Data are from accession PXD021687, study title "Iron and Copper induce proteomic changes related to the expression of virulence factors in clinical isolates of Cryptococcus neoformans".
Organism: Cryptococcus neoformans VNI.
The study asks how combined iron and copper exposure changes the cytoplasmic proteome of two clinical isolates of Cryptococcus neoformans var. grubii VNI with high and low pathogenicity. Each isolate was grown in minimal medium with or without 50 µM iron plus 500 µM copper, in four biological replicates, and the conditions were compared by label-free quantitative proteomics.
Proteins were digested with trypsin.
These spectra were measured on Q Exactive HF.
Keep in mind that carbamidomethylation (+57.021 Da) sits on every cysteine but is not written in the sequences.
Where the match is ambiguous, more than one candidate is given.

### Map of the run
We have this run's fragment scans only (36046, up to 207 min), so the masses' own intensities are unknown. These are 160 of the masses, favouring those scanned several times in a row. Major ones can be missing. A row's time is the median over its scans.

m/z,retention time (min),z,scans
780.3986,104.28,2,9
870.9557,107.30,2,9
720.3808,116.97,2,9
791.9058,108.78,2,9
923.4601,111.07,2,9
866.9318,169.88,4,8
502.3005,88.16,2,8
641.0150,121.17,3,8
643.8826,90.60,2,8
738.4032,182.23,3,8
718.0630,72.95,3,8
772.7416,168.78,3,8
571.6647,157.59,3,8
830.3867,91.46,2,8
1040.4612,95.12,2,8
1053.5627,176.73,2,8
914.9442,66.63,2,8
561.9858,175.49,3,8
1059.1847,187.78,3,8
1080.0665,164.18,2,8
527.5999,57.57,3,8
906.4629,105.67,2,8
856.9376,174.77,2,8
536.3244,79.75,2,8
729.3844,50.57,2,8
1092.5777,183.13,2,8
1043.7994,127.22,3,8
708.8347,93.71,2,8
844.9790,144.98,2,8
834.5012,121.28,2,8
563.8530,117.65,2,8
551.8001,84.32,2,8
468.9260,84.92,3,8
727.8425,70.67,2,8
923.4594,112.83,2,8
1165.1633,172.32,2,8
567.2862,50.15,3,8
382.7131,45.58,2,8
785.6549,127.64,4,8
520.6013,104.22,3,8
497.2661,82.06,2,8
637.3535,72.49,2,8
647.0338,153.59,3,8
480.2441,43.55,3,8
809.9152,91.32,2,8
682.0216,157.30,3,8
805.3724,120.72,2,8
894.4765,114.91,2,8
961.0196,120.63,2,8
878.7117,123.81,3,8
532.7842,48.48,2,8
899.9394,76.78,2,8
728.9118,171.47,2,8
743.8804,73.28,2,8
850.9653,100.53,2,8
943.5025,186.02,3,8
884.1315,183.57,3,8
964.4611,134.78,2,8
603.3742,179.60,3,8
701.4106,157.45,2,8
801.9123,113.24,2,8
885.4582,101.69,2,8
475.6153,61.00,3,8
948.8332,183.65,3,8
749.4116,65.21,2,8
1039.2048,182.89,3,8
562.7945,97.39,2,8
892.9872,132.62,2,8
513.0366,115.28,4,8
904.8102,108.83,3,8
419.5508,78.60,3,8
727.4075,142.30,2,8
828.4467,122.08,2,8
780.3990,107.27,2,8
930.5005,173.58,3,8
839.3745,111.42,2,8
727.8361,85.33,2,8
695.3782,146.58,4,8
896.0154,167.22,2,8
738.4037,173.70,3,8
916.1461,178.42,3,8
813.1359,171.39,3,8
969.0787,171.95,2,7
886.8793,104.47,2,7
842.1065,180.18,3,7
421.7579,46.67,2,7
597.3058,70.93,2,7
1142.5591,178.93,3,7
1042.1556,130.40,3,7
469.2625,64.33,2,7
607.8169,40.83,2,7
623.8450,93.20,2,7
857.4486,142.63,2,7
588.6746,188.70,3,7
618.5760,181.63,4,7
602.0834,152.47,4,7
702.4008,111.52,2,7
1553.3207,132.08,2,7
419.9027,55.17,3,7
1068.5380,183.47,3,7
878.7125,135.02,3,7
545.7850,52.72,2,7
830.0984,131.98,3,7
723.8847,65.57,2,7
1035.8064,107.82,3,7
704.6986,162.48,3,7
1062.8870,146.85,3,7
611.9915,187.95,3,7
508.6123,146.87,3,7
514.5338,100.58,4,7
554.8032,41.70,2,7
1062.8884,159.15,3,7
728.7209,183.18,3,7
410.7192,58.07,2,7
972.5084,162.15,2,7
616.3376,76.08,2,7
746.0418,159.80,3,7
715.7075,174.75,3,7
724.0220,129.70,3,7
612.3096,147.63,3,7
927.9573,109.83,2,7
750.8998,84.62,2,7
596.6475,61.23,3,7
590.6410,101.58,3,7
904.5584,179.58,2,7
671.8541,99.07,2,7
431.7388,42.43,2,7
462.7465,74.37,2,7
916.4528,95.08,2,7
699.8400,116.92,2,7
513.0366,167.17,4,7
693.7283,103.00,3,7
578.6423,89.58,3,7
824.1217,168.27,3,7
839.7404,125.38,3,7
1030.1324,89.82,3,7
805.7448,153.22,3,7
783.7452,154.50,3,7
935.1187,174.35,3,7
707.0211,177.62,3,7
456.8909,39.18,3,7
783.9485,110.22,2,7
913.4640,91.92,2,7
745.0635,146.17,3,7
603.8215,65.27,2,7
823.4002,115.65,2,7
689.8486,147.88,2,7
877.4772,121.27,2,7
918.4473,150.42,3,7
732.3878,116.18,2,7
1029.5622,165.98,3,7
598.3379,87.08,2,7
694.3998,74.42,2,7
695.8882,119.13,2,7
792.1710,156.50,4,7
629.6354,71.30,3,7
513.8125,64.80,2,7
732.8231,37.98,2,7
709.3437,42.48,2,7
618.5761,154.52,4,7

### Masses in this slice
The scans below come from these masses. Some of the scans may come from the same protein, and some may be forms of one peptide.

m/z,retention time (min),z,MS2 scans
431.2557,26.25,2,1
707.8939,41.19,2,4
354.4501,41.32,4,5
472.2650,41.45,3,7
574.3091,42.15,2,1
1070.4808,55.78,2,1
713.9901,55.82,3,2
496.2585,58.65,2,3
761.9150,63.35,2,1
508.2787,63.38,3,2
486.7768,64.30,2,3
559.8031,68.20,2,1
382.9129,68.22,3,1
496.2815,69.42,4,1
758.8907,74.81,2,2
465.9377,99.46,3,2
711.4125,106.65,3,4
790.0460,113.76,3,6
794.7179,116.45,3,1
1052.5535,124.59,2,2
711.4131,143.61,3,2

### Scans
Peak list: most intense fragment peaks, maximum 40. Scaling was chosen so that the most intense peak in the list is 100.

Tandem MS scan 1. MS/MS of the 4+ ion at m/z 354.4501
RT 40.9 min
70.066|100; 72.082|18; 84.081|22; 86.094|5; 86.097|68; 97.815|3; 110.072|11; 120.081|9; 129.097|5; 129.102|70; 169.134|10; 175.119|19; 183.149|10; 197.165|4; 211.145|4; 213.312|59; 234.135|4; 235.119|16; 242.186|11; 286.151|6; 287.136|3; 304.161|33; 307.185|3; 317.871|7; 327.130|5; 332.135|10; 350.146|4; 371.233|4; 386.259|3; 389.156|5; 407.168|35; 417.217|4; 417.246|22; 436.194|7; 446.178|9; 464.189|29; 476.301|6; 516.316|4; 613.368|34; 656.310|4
Peptide matches:
  HPDGGPLKPVLER | 99%
Peak labels:
imm P	70.066
imm V	72.082
imm K-NH3	84.081
imm L/I	86.097
imm H	110.072
y1	175.119
int PL-CO	183.149
int PL	211.145
b2	235.119
int LK	242.186
y2-H2O	286.151
y2-NH3	287.136
y2	304.161
y5^2+	307.185
y8^3+	317.871
int PDGG	327.130
b3-H2O	332.135
b3	350.146
y6^2+	371.233
b4-H2O	389.156
b4	407.168
y3	417.246
a5	436.194
b5-H2O	446.178
b5	464.189
y8^2+	476.301
y4	516.316
y5	613.368
b7-H2O	656.310

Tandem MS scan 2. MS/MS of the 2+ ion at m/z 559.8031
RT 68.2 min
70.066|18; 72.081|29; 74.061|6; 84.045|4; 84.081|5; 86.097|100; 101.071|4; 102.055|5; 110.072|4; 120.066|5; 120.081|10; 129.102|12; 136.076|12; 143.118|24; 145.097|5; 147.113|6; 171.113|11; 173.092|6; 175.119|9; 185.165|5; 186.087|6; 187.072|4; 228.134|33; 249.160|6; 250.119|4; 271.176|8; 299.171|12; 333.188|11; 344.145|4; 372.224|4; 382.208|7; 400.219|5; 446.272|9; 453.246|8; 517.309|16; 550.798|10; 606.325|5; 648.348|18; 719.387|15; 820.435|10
Peptide matches:
  GGLATAMALSAR | 99%
Peak labels:
imm T	74.061
imm L/I	86.097
int GL-CO	143.118
int AT-CO	145.097
int GL	171.113
int AT	173.092
y1	175.119
b3	228.134
a4	271.176
b4	299.171
y3	333.188
a5	372.224
b5-H2O	382.208
b5	400.219
y4	446.272
b6-H2O	453.246
y5	517.309
p-H2O^2+	550.798
y6	648.348
y7	719.387
y8	820.435

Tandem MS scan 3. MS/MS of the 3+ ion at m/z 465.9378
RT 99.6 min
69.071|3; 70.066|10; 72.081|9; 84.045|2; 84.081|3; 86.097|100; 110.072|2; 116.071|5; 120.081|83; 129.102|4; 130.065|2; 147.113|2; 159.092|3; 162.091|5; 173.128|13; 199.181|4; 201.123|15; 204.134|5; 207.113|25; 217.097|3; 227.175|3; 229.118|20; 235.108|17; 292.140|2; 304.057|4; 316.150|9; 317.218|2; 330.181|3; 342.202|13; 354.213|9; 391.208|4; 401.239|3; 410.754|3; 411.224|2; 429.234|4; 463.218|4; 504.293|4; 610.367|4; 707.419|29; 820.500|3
Peptide matches:
  FSIDILPGHVLGK | 99%
Peak labels:
imm P	70.066
imm V	72.081
imm K-NH3	84.081
imm L/I	86.097
imm H	110.072
imm F	120.081
y1-H2O	129.102
y1	147.113
int SI-CO	173.128
int IL-CO	199.181
int SI	201.123
y2	204.134
a2	207.113
b2-H2O	217.097
int IL	227.175
int ID	229.118
b2	235.108
int PGH	292.140
int SID	316.150
y3	317.218
b3-H2O	330.181
int IDI	342.202
y7^2+	354.213
int PGHV	391.208
y8^2+	410.754
int SIDI	429.234
b4	463.218
int PGHVL	504.293
y6	610.367
y7	707.419
y8	820.500

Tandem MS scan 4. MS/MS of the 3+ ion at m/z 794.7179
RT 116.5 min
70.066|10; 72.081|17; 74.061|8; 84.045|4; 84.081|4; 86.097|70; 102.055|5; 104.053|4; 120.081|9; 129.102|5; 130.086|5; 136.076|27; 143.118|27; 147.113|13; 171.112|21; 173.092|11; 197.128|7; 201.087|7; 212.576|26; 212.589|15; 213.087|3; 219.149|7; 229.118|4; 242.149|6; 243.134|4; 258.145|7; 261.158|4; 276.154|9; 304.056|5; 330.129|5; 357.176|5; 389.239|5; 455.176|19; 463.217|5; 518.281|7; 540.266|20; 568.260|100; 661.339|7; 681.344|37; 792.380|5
Peptide matches:
  GLADVEHLPDLTAEEME(me)EIEK | 35%
Peak labels:
imm P	70.066
imm V	72.081
y1^2+	74.061
imm E-H2O	84.045
imm K-NH3	84.081
imm L/I	86.097
imm E	102.055
imm M	104.053
y1-H2O	129.102
y1-NH3	130.086
a2	143.118
y1	147.113
b2	171.112
int TA	173.092
int AE	201.087
int PD	213.087
int VE	229.118
b3	242.149
int EI	243.134
y2-H2O	258.145
y2	276.154
int AEE	330.129
b4	357.176
y3	389.239
y4	518.281
y5	661.339
y6	792.380

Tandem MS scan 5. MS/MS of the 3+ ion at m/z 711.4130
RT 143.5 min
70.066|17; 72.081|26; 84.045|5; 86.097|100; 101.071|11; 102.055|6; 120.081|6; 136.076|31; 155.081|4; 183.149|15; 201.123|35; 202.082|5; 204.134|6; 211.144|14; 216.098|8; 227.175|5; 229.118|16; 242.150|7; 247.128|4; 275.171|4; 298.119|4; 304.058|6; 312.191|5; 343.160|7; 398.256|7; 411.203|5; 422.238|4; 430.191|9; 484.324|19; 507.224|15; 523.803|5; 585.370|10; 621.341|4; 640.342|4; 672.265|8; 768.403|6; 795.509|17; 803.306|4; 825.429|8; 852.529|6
Peptide matches:
  IAAQHGILIEAYGPLTPVLR | 90%
Peak labels:
imm P	70.066
imm V	72.081
imm E-H2O	84.045
imm L/I	86.097
imm Q	101.071
imm E	102.055
imm Y	136.076
int GP	155.081
int PL-CO	183.149
int PL	211.144
int IL	227.175
int PLT	312.191
y7^2+	398.256
y4	484.324
b10^2+	523.803
y5	585.370
y7	795.509
y8	852.529
Likely also present: DINSPIILQVSQGGAAFFAGK/3 at m/z 711.72, with y2 204.134, b2 229.118, y3 275.171, b3 343.160, y4 422.238, b4 430.191, y6 640.342, y8 768.403, y9 825.429

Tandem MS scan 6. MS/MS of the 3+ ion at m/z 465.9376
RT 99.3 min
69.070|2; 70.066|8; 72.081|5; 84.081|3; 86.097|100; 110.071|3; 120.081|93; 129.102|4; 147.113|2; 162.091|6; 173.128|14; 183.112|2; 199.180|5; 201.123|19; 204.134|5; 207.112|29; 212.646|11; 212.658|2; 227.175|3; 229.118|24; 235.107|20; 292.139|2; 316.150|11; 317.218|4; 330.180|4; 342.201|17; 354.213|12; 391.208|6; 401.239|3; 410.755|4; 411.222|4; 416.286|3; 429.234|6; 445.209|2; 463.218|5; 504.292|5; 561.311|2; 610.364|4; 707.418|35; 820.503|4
Same precursor as scan 3 and at about the same time. The peaks in common include that scan's y1, y2, y3, y6, y7, y7^2+, y8 and y8^2+.
Peptide matches:
  FSIDILPGHVLGK | 99%
Peak labels:
imm P	70.066
imm V	72.081
imm K-NH3	84.081
imm L/I	86.097
imm H	110.071
imm F	120.081
y1-H2O	129.102
y1	147.113
int SI-CO	173.128
int SI-H2O	183.112
int IL-CO	199.180
int SI	201.123
y2	204.134
a2	207.112
int IL	227.175
int ID	229.118
b2	235.107
int PGH	292.139
int SID	316.150
y3	317.218
b3-H2O	330.180
int IDI	342.201
y7^2+	354.213
int PGHV	391.208
y8^2+	410.755
y4	416.286
int SIDI	429.234
b4-H2O	445.209
b4	463.218
int PGHVL	504.292
int PGHVLG	561.311
y6	610.364
y7	707.418
y8	820.503

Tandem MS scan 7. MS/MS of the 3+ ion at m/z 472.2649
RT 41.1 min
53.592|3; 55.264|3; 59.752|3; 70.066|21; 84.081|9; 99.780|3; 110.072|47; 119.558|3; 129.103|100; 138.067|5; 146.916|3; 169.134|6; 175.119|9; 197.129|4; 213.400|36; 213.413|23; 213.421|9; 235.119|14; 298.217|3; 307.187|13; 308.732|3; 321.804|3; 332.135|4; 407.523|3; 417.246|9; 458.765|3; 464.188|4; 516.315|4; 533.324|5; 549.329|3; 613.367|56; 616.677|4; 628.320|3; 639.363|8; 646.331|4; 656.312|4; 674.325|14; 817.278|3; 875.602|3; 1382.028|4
Same neutral mass as scan 1, in a different charge state and at about the same time. The peaks in common include scan 1's b2, b5, y1, y3, y4, y5 and y5^2+.
Peptide matches:
  HPDGGPLKPVLER | 99%
Peak labels:
imm P	70.066
imm K-NH3	84.081
imm H	110.072
int PV-CO	169.134
y1	175.119
int PV	197.129
b2	235.119
y5^2+	307.187
b3-H2O	332.135
y3	417.246
b5	464.188
y4	516.315
y10^2+	533.324
y5	613.367
y12^2+	639.363
a7	646.331
b7-H2O	656.312
b7	674.325

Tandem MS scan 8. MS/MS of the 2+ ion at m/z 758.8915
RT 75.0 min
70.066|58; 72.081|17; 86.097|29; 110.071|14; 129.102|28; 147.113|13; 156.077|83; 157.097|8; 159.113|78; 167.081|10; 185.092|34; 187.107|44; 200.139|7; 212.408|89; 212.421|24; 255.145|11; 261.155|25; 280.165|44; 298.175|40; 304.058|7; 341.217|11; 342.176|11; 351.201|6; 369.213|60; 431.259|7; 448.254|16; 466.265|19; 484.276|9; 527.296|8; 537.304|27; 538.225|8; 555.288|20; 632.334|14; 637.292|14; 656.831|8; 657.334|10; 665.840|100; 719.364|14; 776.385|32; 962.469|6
Peptide matches:
  SVPSLAWGSGSGGINK | 99%
Peak labels:
imm P	70.066
imm V	72.081
imm L/I	86.097
y1-H2O	129.102
y1	147.113
int PS-CO	157.097
a2	159.113
int PS-H2O	167.081
int PS	185.092
b2	187.107
y2	261.155
int PSL-H2O	280.165
int PSL	298.175
int GGIN	342.176
int PSLA	369.213
y4	431.259
b5-H2O	466.265
b5	484.276
b6-H2O	537.304
int PSLAW	555.288
y7	632.334
y14-H2O^2+	656.831
y14-H2O^2+ M+1	657.334
y14^2+	665.840
y8	719.364
y9	776.385
y10	962.469

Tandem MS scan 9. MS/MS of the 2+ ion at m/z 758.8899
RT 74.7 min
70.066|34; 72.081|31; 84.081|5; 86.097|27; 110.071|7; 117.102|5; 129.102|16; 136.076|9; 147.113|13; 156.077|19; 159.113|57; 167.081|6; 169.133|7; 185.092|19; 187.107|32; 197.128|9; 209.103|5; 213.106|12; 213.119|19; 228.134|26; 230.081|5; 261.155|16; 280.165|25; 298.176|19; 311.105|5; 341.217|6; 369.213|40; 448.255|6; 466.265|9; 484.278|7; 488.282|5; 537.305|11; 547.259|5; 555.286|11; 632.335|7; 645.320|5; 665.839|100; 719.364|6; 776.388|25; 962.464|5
The same precursor as scan 8 and at about the same time. Shared peaks include scan 8's b5, y1, y2, y7, y8, y9, y10 and y14^2+.
Peptide matches:
  SVPSLAWGSGSGGINK | 99%
Peak labels:
imm P	70.066
imm V	72.081
imm K-NH3	84.081
imm L/I	86.097
y1-H2O	129.102
y1	147.113
a2	159.113
int PS-H2O	167.081
int VP-CO	169.133
int PS	185.092
b2	187.107
int VP	197.128
int IN	228.134
y2	261.155
int PSL-H2O	280.165
int PSL	298.176
int PSLA	369.213
b5-H2O	466.265
b5	484.278
y5	488.282
b6-H2O	537.305
y7	632.335
y14^2+	665.839
y8	719.364
y9	776.388
y10	962.464

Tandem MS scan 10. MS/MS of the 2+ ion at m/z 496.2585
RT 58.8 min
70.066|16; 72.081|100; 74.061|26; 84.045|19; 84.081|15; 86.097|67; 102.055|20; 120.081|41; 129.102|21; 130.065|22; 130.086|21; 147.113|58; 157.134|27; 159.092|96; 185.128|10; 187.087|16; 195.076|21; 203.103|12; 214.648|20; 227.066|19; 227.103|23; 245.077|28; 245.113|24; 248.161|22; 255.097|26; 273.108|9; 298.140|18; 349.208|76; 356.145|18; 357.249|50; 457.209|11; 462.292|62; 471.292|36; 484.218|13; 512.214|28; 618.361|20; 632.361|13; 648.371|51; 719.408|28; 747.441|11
Peptide matches:
  EDVWITTK | 99%
Peak labels:
imm V	72.081
imm T	74.061
imm E-H2O	84.045
imm K-NH3	84.081
imm L/I	86.097
a1	102.055
y1-H2O	129.102
y1-NH3	130.086
y1	147.113
imm W	159.092
int TT	203.103
b2-H2O	227.066
b2	245.077
y2	248.161
y3	349.208
y4	462.292
b4-H2O	512.214
y5	648.371
y6	747.441

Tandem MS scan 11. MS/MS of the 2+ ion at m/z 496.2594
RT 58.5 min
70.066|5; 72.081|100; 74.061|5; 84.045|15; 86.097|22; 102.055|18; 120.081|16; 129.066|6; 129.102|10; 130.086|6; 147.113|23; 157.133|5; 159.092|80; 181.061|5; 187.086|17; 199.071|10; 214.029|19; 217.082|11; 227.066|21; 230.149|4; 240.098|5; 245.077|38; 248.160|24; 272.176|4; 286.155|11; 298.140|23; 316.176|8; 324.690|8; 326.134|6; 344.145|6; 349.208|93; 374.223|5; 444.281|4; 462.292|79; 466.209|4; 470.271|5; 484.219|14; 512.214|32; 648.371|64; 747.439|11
The same precursor as scan 10 and at about the same time. Recurring here: scan 10's b2, y1, y2, y3, y4, y5 and y6.
Peptide matches:
  EDVWITTK | 99%
Peak labels:
imm V	72.081
imm T	74.061
imm E-H2O	84.045
imm L/I	86.097
a1	102.055
y1-H2O	129.102
y1-NH3	130.086
y1	147.113
imm W	159.092
a2	217.082
b2-H2O	227.066
y2-H2O	230.149
b2	245.077
y2	248.160
int VW	286.155
y5-NH3^2+	316.176
y5^2+	324.690
b3-H2O	326.134
b3	344.145
y3	349.208
y6^2+	374.223
y4-H2O	444.281
y4	462.292
b4-H2O	512.214
y5	648.371
y6	747.439

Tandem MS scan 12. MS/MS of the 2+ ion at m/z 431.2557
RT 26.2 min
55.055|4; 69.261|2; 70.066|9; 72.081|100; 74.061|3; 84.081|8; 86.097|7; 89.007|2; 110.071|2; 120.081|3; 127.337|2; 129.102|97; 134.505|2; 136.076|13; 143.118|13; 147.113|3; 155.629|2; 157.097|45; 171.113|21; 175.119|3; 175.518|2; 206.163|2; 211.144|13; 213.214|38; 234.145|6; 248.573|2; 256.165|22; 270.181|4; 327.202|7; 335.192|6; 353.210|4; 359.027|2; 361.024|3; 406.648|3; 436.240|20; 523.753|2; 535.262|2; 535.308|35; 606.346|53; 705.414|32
Peptide matches:
  GVVAVTTSK | 99%
Peak labels:
imm V	72.081
imm T	74.061
imm K-NH3	84.081
a2	129.102
int VA-CO	143.118
y1	147.113
b2	157.097
int VA	171.113
y2	234.145
b3	256.165
int VVA	270.181
b4	327.202
y3	335.192
y7^2+	353.210
y4	436.240
y5	535.308
y6	606.346
y7	705.414

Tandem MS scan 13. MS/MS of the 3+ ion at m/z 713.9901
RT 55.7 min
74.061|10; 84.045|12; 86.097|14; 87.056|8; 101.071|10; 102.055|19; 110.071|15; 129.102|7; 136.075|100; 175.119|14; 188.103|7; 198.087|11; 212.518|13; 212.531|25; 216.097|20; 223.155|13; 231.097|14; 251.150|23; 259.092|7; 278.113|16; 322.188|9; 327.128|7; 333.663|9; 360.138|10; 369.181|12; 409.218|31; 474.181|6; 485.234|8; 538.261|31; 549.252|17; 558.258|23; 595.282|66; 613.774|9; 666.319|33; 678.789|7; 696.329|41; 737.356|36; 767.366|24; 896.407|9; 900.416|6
Peptide matches:
  HIDTAQAYNTEEATGESFR | 99%
Peak labels:
imm T	74.061
imm E-H2O	84.045
imm L/I	86.097
imm N	87.056
imm Q	101.071
imm E	102.055
imm H	110.071
imm Y	136.075
y1	175.119
int NT-CO	188.103
int NT-H2O	198.087
int NT	216.097
a2	223.155
int TE	231.097
b2	251.150
int EE	259.092
int YN	278.113
y2	322.188
b6^2+	333.663
int TEE	360.138
b7^2+	369.181
y3	409.218
int NTEE	474.181
b5	538.261
b10-H2O^2+	549.252
b10^2+	558.258
y5	595.282
b11-H2O^2+	613.774
b6	666.319
b12-NH3^2+	678.789
y6	696.329
b7	737.356
y7	767.366
y8	896.407
b8	900.416

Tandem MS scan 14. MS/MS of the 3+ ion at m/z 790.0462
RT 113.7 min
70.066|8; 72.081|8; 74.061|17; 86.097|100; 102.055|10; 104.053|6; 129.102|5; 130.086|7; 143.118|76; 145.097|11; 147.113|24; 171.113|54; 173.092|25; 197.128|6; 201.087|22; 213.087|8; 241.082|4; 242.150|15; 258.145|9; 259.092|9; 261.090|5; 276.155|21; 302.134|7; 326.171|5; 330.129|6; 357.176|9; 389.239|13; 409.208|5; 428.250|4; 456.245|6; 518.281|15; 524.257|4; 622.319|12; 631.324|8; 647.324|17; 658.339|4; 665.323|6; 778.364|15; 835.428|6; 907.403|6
Peptide matches:
  GLADVEHLPDLTAEEMEEIEK | 99%
Peak labels:
imm P	70.066
imm V	72.081
y1^2+	74.061
imm L/I	86.097
imm E	102.055
imm M	104.053
y1-H2O	129.102
y1-NH3	130.086
a2	143.118
int TA-CO	145.097
y1	147.113
b2	171.113
int TA	173.092
int AE	201.087
int PD	213.087
int EE-H2O	241.082
b3	242.150
y2-H2O	258.145
int EE	259.092
int EM	261.090
y2	276.155
int TAE	302.134
int LPD	326.171
int AEE	330.129
b4	357.176
y3	389.239
a5	428.250
b5	456.245
y4	518.281
b10^2+	524.257
b12-H2O^2+	622.319
b12^2+	631.324
y5	647.324
y6	778.364
b8	835.428
y7	907.403

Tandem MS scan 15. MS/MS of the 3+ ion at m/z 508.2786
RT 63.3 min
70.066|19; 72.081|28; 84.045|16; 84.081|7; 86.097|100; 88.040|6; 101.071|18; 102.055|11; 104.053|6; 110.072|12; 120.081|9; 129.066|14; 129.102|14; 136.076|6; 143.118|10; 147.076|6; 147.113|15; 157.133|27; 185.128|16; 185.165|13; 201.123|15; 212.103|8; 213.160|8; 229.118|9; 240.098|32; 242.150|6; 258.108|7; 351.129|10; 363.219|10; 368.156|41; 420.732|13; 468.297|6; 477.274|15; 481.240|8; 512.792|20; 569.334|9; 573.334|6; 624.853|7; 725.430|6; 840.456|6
Peptide matches:
  EQQLAIDSGIHALK | 99%
Peak labels:
imm E-H2O	84.045
imm K-NH3	84.081
imm L/I	86.097
imm D	88.040
imm Q	101.071
a1	102.055
imm H	110.072
y1-H2O	129.102
y1	147.113
int LA-CO	157.133
int LA	185.128
int ID-CO	201.123
int ID	229.118
b2-H2O	240.098
int QL	242.150
b2	258.108
y7^2+	363.219
b3-H2O	368.156
y8^2+	420.732
y4	468.297
y9^2+	477.274
b4-H2O	481.240
y10^2+	512.792
y11^2+	569.334
y12-NH3^2+	624.853
y7	725.430
y8	840.456

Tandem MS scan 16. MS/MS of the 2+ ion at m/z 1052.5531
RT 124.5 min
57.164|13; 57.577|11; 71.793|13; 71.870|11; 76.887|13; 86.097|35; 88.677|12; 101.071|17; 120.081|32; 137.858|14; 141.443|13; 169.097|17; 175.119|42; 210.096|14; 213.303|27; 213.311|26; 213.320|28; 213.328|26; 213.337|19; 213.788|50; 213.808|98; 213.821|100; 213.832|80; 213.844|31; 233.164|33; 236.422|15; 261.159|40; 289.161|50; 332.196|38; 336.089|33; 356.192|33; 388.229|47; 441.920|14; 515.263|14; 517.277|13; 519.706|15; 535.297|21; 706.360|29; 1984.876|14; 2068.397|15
Peptide matches:
  FIAANNNELLANLGNFVNR | 90%
Peak labels:
imm L/I	86.097
imm F	120.081
y1	175.119
a2	233.164
b2	261.159
y2	289.161
b3	332.196
int ANLG	356.192
y3	388.229
b5	517.277
y4	535.297
y6	706.360

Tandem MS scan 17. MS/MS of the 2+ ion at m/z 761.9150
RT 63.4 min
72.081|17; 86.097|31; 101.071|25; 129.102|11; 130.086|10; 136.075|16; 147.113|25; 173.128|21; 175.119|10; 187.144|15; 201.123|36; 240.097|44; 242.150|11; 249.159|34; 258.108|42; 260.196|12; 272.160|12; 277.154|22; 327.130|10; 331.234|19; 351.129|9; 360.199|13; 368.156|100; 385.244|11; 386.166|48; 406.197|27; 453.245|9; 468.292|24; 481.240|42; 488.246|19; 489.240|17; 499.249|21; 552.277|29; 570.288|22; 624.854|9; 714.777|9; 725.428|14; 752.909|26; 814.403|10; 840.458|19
Same neutral mass as scan 15, in a different charge state and at about the same time. Recurring here: that scan's b2, y1, y4, y7 and y8.
Peptide matches:
  EQQLAIDSGIHALK | 99%
Peak labels:
imm L/I	86.097
imm Q	101.071
y1-H2O	129.102
y1-NH3	130.086
y1	147.113
b2-H2O	240.097
int QL	242.150
b2	258.108
y2	260.196
y3	331.234
b3-H2O	368.156
b3	386.166
y4	468.292
b4-H2O	481.240
b4	499.249
b5-H2O	552.277
b5	570.288
y12-NH3^2+	624.854
y7	725.428
p-H2O^2+	752.909
y8	840.458

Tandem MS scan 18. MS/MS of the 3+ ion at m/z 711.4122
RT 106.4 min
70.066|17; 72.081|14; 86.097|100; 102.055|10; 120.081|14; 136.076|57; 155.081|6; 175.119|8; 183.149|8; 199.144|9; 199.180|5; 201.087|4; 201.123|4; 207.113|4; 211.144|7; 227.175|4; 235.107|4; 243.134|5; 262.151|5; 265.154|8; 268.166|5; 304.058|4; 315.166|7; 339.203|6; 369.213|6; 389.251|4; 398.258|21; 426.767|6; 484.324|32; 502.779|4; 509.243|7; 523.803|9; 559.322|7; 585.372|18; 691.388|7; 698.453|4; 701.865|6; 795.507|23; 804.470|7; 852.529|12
Same precursor as scan 5, but 37 min earlier. The peaks in common include that scan's b10^2+, y4, y5, y7, y7^2+ and y8.
Peptide matches:
  IAAQHGILIEAYGPLTPVLR | 99%
Peak labels:
imm P	70.066
imm V	72.081
imm L/I	86.097
imm E	102.055
imm Y	136.076
int GP	155.081
y1	175.119
int PL-CO	183.149
int IL-CO	199.180
int EA	201.087
int AY-CO	207.113
int PL	211.144
int IL	227.175
int AY	235.107
int IE	243.134
int GPL	268.166
int GPLT	369.213
y7-H2O^2+	389.251
y7^2+	398.258
y8^2+	426.767
y4	484.324
b10^2+	523.803
b11^2+	559.322
y5	585.372
b7	691.388
y6	698.453
y7	795.507
b8	804.470
y8	852.529

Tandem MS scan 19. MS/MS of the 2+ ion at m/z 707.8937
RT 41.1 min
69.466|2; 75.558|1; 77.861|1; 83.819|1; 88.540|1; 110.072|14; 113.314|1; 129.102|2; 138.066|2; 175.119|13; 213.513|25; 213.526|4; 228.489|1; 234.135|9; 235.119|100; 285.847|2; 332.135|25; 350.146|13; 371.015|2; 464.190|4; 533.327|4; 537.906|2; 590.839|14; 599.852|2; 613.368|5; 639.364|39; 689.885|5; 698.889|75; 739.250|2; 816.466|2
Same neutral mass as scan 7, at another charge and at about the same time. The peaks in common include that scan's b2, b5, y1, y5, y10^2+ and y12^2+.
Peptide matches:
  HPDGGPLKPVLER | 99%
Peak labels:
imm H	110.072
y1	175.119
b2	235.119
b3-H2O	332.135
b3	350.146
b5	464.190
y10^2+	533.327
y11^2+	590.839
y5	613.368
y12^2+	639.364
p-H2O^2+	698.889

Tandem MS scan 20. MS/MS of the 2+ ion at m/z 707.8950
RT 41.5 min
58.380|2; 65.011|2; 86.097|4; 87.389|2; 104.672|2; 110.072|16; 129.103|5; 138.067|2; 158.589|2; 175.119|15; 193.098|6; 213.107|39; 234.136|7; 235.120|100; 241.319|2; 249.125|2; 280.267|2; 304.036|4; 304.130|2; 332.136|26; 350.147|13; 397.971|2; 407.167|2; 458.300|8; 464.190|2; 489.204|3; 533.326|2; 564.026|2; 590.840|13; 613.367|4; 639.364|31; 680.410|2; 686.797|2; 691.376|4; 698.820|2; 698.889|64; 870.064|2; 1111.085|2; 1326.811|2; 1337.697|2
The same neutral mass as scan 7, at another charge and at about the same time. Shared peaks include scan 7's b2, b5, y1, y5, y10^2+ and y12^2+.
Peptide matches:
  HPDGGPLKPVLER | 99%
Peak labels:
imm L/I	86.097
imm H	110.072
y1	175.119
b2	235.120
b3-H2O	332.136
b3	350.147
b4	407.167
b5	464.190
y10^2+	533.326
y11^2+	590.840
y5	613.367
y12^2+	639.364
p-H2O^2+	698.889

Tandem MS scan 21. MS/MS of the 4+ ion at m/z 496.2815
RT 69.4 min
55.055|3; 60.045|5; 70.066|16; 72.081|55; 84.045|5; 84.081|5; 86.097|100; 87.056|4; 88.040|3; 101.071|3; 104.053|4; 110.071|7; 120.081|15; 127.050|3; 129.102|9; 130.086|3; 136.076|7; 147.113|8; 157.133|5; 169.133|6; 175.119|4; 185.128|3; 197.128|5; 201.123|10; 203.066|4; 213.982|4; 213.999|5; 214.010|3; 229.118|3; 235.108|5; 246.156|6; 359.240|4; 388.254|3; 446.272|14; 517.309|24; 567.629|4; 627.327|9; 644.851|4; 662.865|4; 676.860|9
Peptide matches:
  VPTDKEAIRENVLASIAR | 90%
Peak labels:
imm S	60.045
imm P	70.066
imm V	72.081
imm E-H2O	84.045
imm K-NH3	84.081
imm L/I	86.097
imm N	87.056
imm D	88.040
int AI-CO	157.133
a2	169.133
y1	175.119
int AI	185.128
b2	197.128
int SI	201.123
y2	246.156
y3	359.240
y4	446.272
y5	517.309
b11^2+	627.327
b12^2+	676.860

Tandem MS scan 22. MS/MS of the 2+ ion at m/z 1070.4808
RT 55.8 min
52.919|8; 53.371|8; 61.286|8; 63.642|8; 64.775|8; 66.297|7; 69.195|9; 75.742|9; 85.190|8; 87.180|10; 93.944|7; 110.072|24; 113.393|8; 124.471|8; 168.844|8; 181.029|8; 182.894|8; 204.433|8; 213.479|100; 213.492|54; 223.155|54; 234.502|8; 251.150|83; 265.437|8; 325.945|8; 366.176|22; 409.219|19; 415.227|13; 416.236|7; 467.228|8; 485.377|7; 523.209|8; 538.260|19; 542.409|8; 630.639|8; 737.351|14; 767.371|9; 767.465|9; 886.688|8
Same neutral mass as scan 13, in a different charge state and at about the same time. Shared peaks include that scan's b2, b5, b7, y3 and y7.
Peptide matches:
  HIDTAQAYNTEEATGESFR | 90%
Peak labels:
imm H	110.072
a2	223.155
b2	251.150
b3	366.176
y3	409.219
b4	467.228
b5	538.260
b7	737.351
y7	767.371

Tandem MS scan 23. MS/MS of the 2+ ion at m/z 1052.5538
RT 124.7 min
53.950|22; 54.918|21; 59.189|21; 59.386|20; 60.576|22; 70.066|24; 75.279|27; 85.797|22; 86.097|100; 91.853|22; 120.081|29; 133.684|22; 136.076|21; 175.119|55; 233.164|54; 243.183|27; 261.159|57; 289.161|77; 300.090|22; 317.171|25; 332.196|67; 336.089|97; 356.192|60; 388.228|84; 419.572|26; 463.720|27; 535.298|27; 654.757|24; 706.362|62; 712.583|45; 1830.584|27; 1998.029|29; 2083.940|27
The same precursor as scan 16 and at about the same time. The peaks in common include scan 16's b2, b3, y1, y2, y3, y4 and y6.
Peptide matches:
  FIAANNNELLANLGNFVNR | 90%
Peak labels:
imm L/I	86.097
imm F	120.081
y1	175.119
a2	233.164
b2	261.159
y2	289.161
b3	332.196
int ANLG	356.192
y3	388.228
y4	535.298
y6	706.362

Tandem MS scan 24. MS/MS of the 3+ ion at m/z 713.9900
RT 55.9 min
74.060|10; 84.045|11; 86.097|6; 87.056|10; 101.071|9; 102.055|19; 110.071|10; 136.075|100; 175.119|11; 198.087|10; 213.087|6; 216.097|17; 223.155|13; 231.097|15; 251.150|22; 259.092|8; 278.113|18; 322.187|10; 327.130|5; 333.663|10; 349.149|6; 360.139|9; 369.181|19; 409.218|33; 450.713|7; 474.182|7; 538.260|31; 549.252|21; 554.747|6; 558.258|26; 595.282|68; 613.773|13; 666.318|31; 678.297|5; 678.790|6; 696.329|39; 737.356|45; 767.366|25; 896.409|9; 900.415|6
Same precursor as scan 13 and at about the same time. The peaks in common include scan 13's b10^2+, y1, y2, y3, y5, y6, y7 and y8.
Peptide matches:
  HIDTAQAYNTEEATGESFR | 99%
Peak labels:
imm T	74.060
imm E-H2O	84.045
imm L/I	86.097
imm N	87.056
imm Q	101.071
imm E	102.055
imm H	110.071
imm Y	136.075
y1	175.119
int NT-H2O	198.087
int TE-H2O	213.087
int NT	216.097
a2	223.155
int TE	231.097
b2	251.150
int EE	259.092
int YN	278.113
y2	322.187
b6^2+	333.663
int AYN	349.149
int TEE	360.139
b7^2+	369.181
y3	409.218
b8^2+	450.713
int NTEE	474.182
b5	538.260
b10-H2O^2+	549.252
y10-H2O^2+	554.747
b10^2+	558.258
y5	595.282
b11-H2O^2+	613.773
b6	666.318
b12-H2O^2+	678.297
b12-NH3^2+	678.790
y6	696.329
b7	737.356
y7	767.366
y8	896.409
b8	900.415

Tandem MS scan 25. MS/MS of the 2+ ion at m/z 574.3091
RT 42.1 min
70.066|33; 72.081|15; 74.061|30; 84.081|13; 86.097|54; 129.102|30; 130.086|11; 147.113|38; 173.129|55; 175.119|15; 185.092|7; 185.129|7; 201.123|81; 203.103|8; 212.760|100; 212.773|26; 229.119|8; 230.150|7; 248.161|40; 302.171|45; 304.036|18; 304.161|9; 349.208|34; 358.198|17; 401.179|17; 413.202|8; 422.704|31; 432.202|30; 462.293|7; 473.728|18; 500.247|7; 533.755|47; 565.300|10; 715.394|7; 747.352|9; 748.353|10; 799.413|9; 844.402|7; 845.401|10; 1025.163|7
Compared with scan 11, the neutral mass is about 156.10 Da heavier. Shared peaks include scan 11's y1, y2, y3 and y4. Moved by the same mass: scan 11's b2 to 401.179 (b3 here), b3 to 500.247 (b4 here).
Peptide matches:
  REDVWITTK | 99%
Peak labels:
imm V	72.081
imm T	74.061
imm K-NH3	84.081
imm L/I	86.097
y1-H2O	129.102
y1-NH3	130.086
y1	147.113
y2-H2O	230.150
y2	248.161
y3	349.208
b3	401.179
y4	462.293
b4	500.247
p-H2O^2+	565.300
b6	799.413

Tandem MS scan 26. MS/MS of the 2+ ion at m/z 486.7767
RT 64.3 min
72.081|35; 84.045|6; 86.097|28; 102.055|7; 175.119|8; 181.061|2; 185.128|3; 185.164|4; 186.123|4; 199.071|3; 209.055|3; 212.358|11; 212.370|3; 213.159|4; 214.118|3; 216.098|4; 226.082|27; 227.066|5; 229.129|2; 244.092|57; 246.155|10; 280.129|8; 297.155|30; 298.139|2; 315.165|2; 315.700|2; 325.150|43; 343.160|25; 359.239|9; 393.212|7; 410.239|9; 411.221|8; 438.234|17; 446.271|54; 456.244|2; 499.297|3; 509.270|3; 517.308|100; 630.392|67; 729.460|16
Compared with scan 21, this peptide measures about 1009.56 Da lighter. Recurring here: that scan's y1, y2, y3, y4 and y5.
Peptide matches:
  ENVLASIAR | 99%
Peak labels:
imm V	72.081
imm E-H2O	84.045
imm L/I	86.097
a1	102.055
y1	175.119
int LA	185.128
int VL-CO	185.164
int NV-CO	186.123
int VL	213.159
int NV	214.118
a2	216.098
b2-H2O	226.082
b2-NH3	227.066
y2-NH3	229.129
b2	244.092
y2	246.155
a3	315.165
y6^2+	315.700
b3-H2O	325.150
b3	343.160
y3	359.239
b4-H2O	438.234
y4	446.271
b4	456.244
y5-H2O	499.297
b5-H2O	509.270
y5	517.308
y6	630.392
y7	729.460

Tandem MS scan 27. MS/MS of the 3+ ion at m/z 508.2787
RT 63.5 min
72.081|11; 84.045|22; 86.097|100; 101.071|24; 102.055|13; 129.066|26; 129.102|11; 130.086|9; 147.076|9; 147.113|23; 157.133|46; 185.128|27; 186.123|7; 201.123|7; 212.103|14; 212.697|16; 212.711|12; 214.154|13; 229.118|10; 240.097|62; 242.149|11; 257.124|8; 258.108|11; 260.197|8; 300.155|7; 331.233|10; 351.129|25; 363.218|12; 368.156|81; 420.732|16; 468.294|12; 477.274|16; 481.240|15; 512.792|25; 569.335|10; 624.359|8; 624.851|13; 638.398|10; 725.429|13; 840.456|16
The same precursor as scan 15 and at about the same time. Shared peaks include scan 15's y4, y7, y7^2+, y8, y8^2+, y9^2+, y10^2+ and y11^2+.
Peptide matches:
  EQQLAIDSGIHALK | 99%
Peak labels:
imm E-H2O	84.045
imm L/I	86.097
imm Q	101.071
a1	102.055
y1-H2O	129.102
y1-NH3	130.086
y1	147.113
int LA-CO	157.133
int LA	185.128
int ID-CO	201.123
int QL-CO	214.154
int ID	229.118
b2-H2O	240.097
int QL	242.149
int QQ	257.124
b2	258.108
y2	260.197
int AID	300.155
y3	331.233
y7^2+	363.218
b3-H2O	368.156
y8^2+	420.732
y4	468.294
y9^2+	477.274
b4-H2O	481.240
y10^2+	512.792
y11^2+	569.335
y12-H2O^2+	624.359
y12-NH3^2+	624.851
y6	638.398
y7	725.429
y8	840.456

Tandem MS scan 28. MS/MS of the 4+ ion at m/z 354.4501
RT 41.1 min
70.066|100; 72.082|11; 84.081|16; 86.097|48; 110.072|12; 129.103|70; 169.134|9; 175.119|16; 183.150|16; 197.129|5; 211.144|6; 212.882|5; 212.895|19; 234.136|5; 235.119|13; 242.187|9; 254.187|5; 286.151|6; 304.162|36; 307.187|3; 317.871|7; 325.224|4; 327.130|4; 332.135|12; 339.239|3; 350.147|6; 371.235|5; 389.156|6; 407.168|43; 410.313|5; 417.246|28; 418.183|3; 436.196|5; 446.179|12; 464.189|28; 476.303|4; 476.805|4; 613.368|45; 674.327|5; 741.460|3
The same precursor as scan 1 and at about the same time. Shared peaks include scan 1's y1, y2, y3, y5, y5^2+, y6^2+, y8^2+ and y8^3+.
Peptide matches:
  HPDGGPLKPVLER | 99%
Peak labels:
imm P	70.066
imm V	72.082
imm K-NH3	84.081
imm L/I	86.097
imm H	110.072
int PV-CO	169.134
y1	175.119
int PL-CO	183.150
int PV	197.129
int PL	211.144
b2	235.119
int LK	242.187
y2-H2O	286.151
y2	304.162
y5^2+	307.187
y8^3+	317.871
int KPV	325.224
int PDGG	327.130
b3-H2O	332.135
int PLK	339.239
b3	350.147
y6^2+	371.235
b4-H2O	389.156
b4	407.168
y3	417.246
a5	436.196
b5-H2O	446.179
b5	464.189
y8^2+	476.303
y8^2+ M+1	476.805
y5	613.368
b7	674.327
y6	741.460

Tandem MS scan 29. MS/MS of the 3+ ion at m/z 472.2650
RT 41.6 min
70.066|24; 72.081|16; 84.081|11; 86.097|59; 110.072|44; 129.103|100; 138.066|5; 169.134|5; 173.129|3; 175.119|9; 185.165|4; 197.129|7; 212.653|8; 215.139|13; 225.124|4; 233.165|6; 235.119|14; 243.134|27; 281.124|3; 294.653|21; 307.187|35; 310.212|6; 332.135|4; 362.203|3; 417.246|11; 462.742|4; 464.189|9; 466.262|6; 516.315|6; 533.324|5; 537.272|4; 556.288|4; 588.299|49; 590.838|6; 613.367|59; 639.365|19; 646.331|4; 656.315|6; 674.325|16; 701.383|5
The same precursor as scan 7. Recurring here: scan 7's b7, y1, y3, y4, y5, y5^2+, y10^2+ and y12^2+.
Peptide matches:
  HPDGGPLKPVLER | 99%
Peak labels:
imm P	70.066
imm V	72.081
imm K-NH3	84.081
imm L/I	86.097
imm H	110.072
int PV-CO	169.134
y1	175.119
int PV	197.129
int LE-CO	215.139
int LE-H2O	225.124
b2	235.119
int LE	243.134
b6^2+	281.124
y5^2+	307.187
int PVL	310.212
b3-H2O	332.135
y3	417.246
b5	464.189
p-H2O^3+	466.262
y4	516.315
y10^2+	533.324
y11^2+	590.838
y5	613.367
y12^2+	639.365
a7	646.331
b7-H2O	656.315
b7	674.325

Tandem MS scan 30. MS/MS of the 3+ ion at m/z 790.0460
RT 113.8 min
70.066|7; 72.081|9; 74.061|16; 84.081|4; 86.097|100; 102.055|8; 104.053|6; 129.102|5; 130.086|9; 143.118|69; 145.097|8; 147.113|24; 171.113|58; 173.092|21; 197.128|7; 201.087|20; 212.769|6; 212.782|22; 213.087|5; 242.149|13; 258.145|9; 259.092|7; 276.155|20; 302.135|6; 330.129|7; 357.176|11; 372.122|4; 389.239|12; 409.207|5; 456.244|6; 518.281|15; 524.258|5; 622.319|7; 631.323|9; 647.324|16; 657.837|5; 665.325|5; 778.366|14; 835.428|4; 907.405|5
Same precursor as scan 14 and at about the same time. The peaks in common include that scan's y1, y1^2+, y2, y3, y4, y5, y6 and y7.
Peptide matches:
  GLADVEHLPDLTAEEMEEIEK | 99%
Peak labels:
imm P	70.066
imm V	72.081
y1^2+	74.061
imm K-NH3	84.081
imm L/I	86.097
imm E	102.055
imm M	104.053
y1-H2O	129.102
y1-NH3	130.086
a2	143.118
int TA-CO	145.097
y1	147.113
b2	171.113
int TA	173.092
int AE	201.087
int PD	213.087
b3	242.149
y2-H2O	258.145
int EE	259.092
y2	276.155
int TAE	302.135
int AEE	330.129
b4	357.176
y3	389.239
b5	456.244
y4	518.281
b10^2+	524.258
b12-H2O^2+	622.319
b12^2+	631.323
y5	647.324
b13-H2O^2+	657.837
y6	778.366
b8	835.428
y7	907.405

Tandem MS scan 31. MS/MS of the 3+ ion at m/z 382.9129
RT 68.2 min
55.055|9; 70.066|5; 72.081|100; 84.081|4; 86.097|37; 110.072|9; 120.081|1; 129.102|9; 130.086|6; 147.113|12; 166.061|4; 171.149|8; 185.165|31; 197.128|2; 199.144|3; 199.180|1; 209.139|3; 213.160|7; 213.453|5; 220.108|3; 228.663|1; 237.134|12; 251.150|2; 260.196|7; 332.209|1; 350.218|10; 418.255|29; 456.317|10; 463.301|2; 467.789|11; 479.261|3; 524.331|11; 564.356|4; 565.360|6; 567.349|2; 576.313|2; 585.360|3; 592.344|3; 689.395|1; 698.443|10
Peptide matches:
  VLVHLEPVLK | 99%
Peak labels:
imm P	70.066
imm V	72.081
imm K-NH3	84.081
imm L/I	86.097
imm H	110.072
y1-H2O	129.102
y1-NH3	130.086
y1	147.113
a2	185.165
int PV	197.128
int VH-CO	209.139
b2	213.160
y4^2+	228.663
int VH	237.134
int HL	251.150
y2	260.196
int LVH	350.218
y7^2+	418.255
y4	456.317
int LVHL	463.301
y8^2+	467.789
int VHLE	479.261
y9^2+	524.331
y5-H2O	567.349
y5	585.360
y6	698.443

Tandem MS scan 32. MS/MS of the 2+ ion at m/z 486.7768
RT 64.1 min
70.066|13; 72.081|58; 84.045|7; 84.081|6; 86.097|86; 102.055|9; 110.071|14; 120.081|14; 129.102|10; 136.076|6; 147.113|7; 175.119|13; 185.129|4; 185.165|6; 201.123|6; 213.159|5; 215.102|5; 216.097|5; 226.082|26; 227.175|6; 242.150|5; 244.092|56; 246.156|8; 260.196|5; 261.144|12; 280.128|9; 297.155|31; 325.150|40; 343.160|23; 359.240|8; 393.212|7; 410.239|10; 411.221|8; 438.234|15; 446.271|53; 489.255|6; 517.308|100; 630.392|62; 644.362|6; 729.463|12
The same precursor as scan 26 and at about the same time. Shared peaks include scan 26's b3, y1, y2, y3, y4, y5, y6 and y7.
Peptide matches:
  ENVLASIAR | 99%
Peak labels:
imm V	72.081
imm E-H2O	84.045
imm L/I	86.097
a1	102.055
y1	175.119
int LA	185.129
int VL-CO	185.165
int SI	201.123
int VL	213.159
a2	216.097
b2-H2O	226.082
b2	244.092
y2	246.156
b3-H2O	325.150
b3	343.160
y3	359.240
b4-H2O	438.234
y4	446.271
y5	517.308
y6	630.392
y7	729.463

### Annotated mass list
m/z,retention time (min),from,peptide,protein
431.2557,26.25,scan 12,GVVAVTTSK,Aldose reductase (J9VHS0)
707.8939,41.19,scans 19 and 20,HPDGGPLKPVLER,Aldose reductase (J9VHS0)
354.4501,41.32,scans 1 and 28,HPDGGPLKPVLER,Aldose reductase (J9VHS0)
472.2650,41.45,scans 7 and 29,HPDGGPLKPVLER,Aldose reductase (J9VHS0)
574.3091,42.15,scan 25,REDVWITTK,Aldose reductase (J9VHS0)
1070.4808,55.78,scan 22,HIDTAQAYNTEEATGESFR,Aldose reductase (J9VHS0)
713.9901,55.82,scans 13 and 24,HIDTAQAYNTEEATGESFR,Aldose reductase (J9VHS0)
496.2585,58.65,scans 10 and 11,EDVWITTK,Aldose reductase (J9VHS0)
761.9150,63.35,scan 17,EQQLAIDSGIHALK,Aldose reductase (J9VHS0)
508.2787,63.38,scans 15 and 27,EQQLAIDSGIHALK,Aldose reductase (J9VHS0)
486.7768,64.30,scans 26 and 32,ENVLASIAR,Aldose reductase (J9VHS0)
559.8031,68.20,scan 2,GGLATAMALSAR,methionine--tRNA ligase (J9VK45)
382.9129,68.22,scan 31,VLVHLEPVLK,Aldose reductase (J9VHS0)
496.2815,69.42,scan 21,VPTDKEAIRENVLASIAR,Aldose reductase (J9VHS0)
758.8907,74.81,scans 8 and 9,SVPSLAWGSGSGGINK,Aldose reductase (J9VHS0)
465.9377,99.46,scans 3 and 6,FSIDILPGHVLGK,methionine--tRNA ligase (J9VK45)
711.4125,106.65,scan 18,IAAQHGILIEAYGPLTPVLR,Aldose reductase (J9VHS0)
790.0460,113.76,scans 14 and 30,GLADVEHLPDLTAEEMEEIEK,Aldose reductase (J9VHS0)
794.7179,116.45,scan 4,GLADVEHLPDLTAEEME(me)EIEK (only a guess),"Aldose reductase (J9VHS0), if the peptide is right"
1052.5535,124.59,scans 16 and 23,FIAANNNELLANLGNFVNR,methionine--tRNA ligase (J9VK45)
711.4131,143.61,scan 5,IAAQHGILIEAYGPLTPVLR,Aldose reductase (J9VHS0)

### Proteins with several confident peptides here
- Scans 1, 5, 7, 8, 9, 10, 11, 12, 13, 14, 15, 17, 18, 19, 20, 21, 22, 24, 25, 26, 27, 28, 29, 30, 31 and 32: 12 peptides of Aldose reductase (CNAG_02722, J9VHS0). These scans cover residues 12-41, 46-64, 70-78, 83-100, 174-216, 243-251 and 258-278 of its 313 residues. Scan 4 may belong here too.
- Scans 2, 3, 6, 16 and 23: 3 peptides of methionine--tRNA ligase (CNAG_01305, J9VK45). These scans cover residues 420-438, 495-506 and 572-584 of its 724 residues.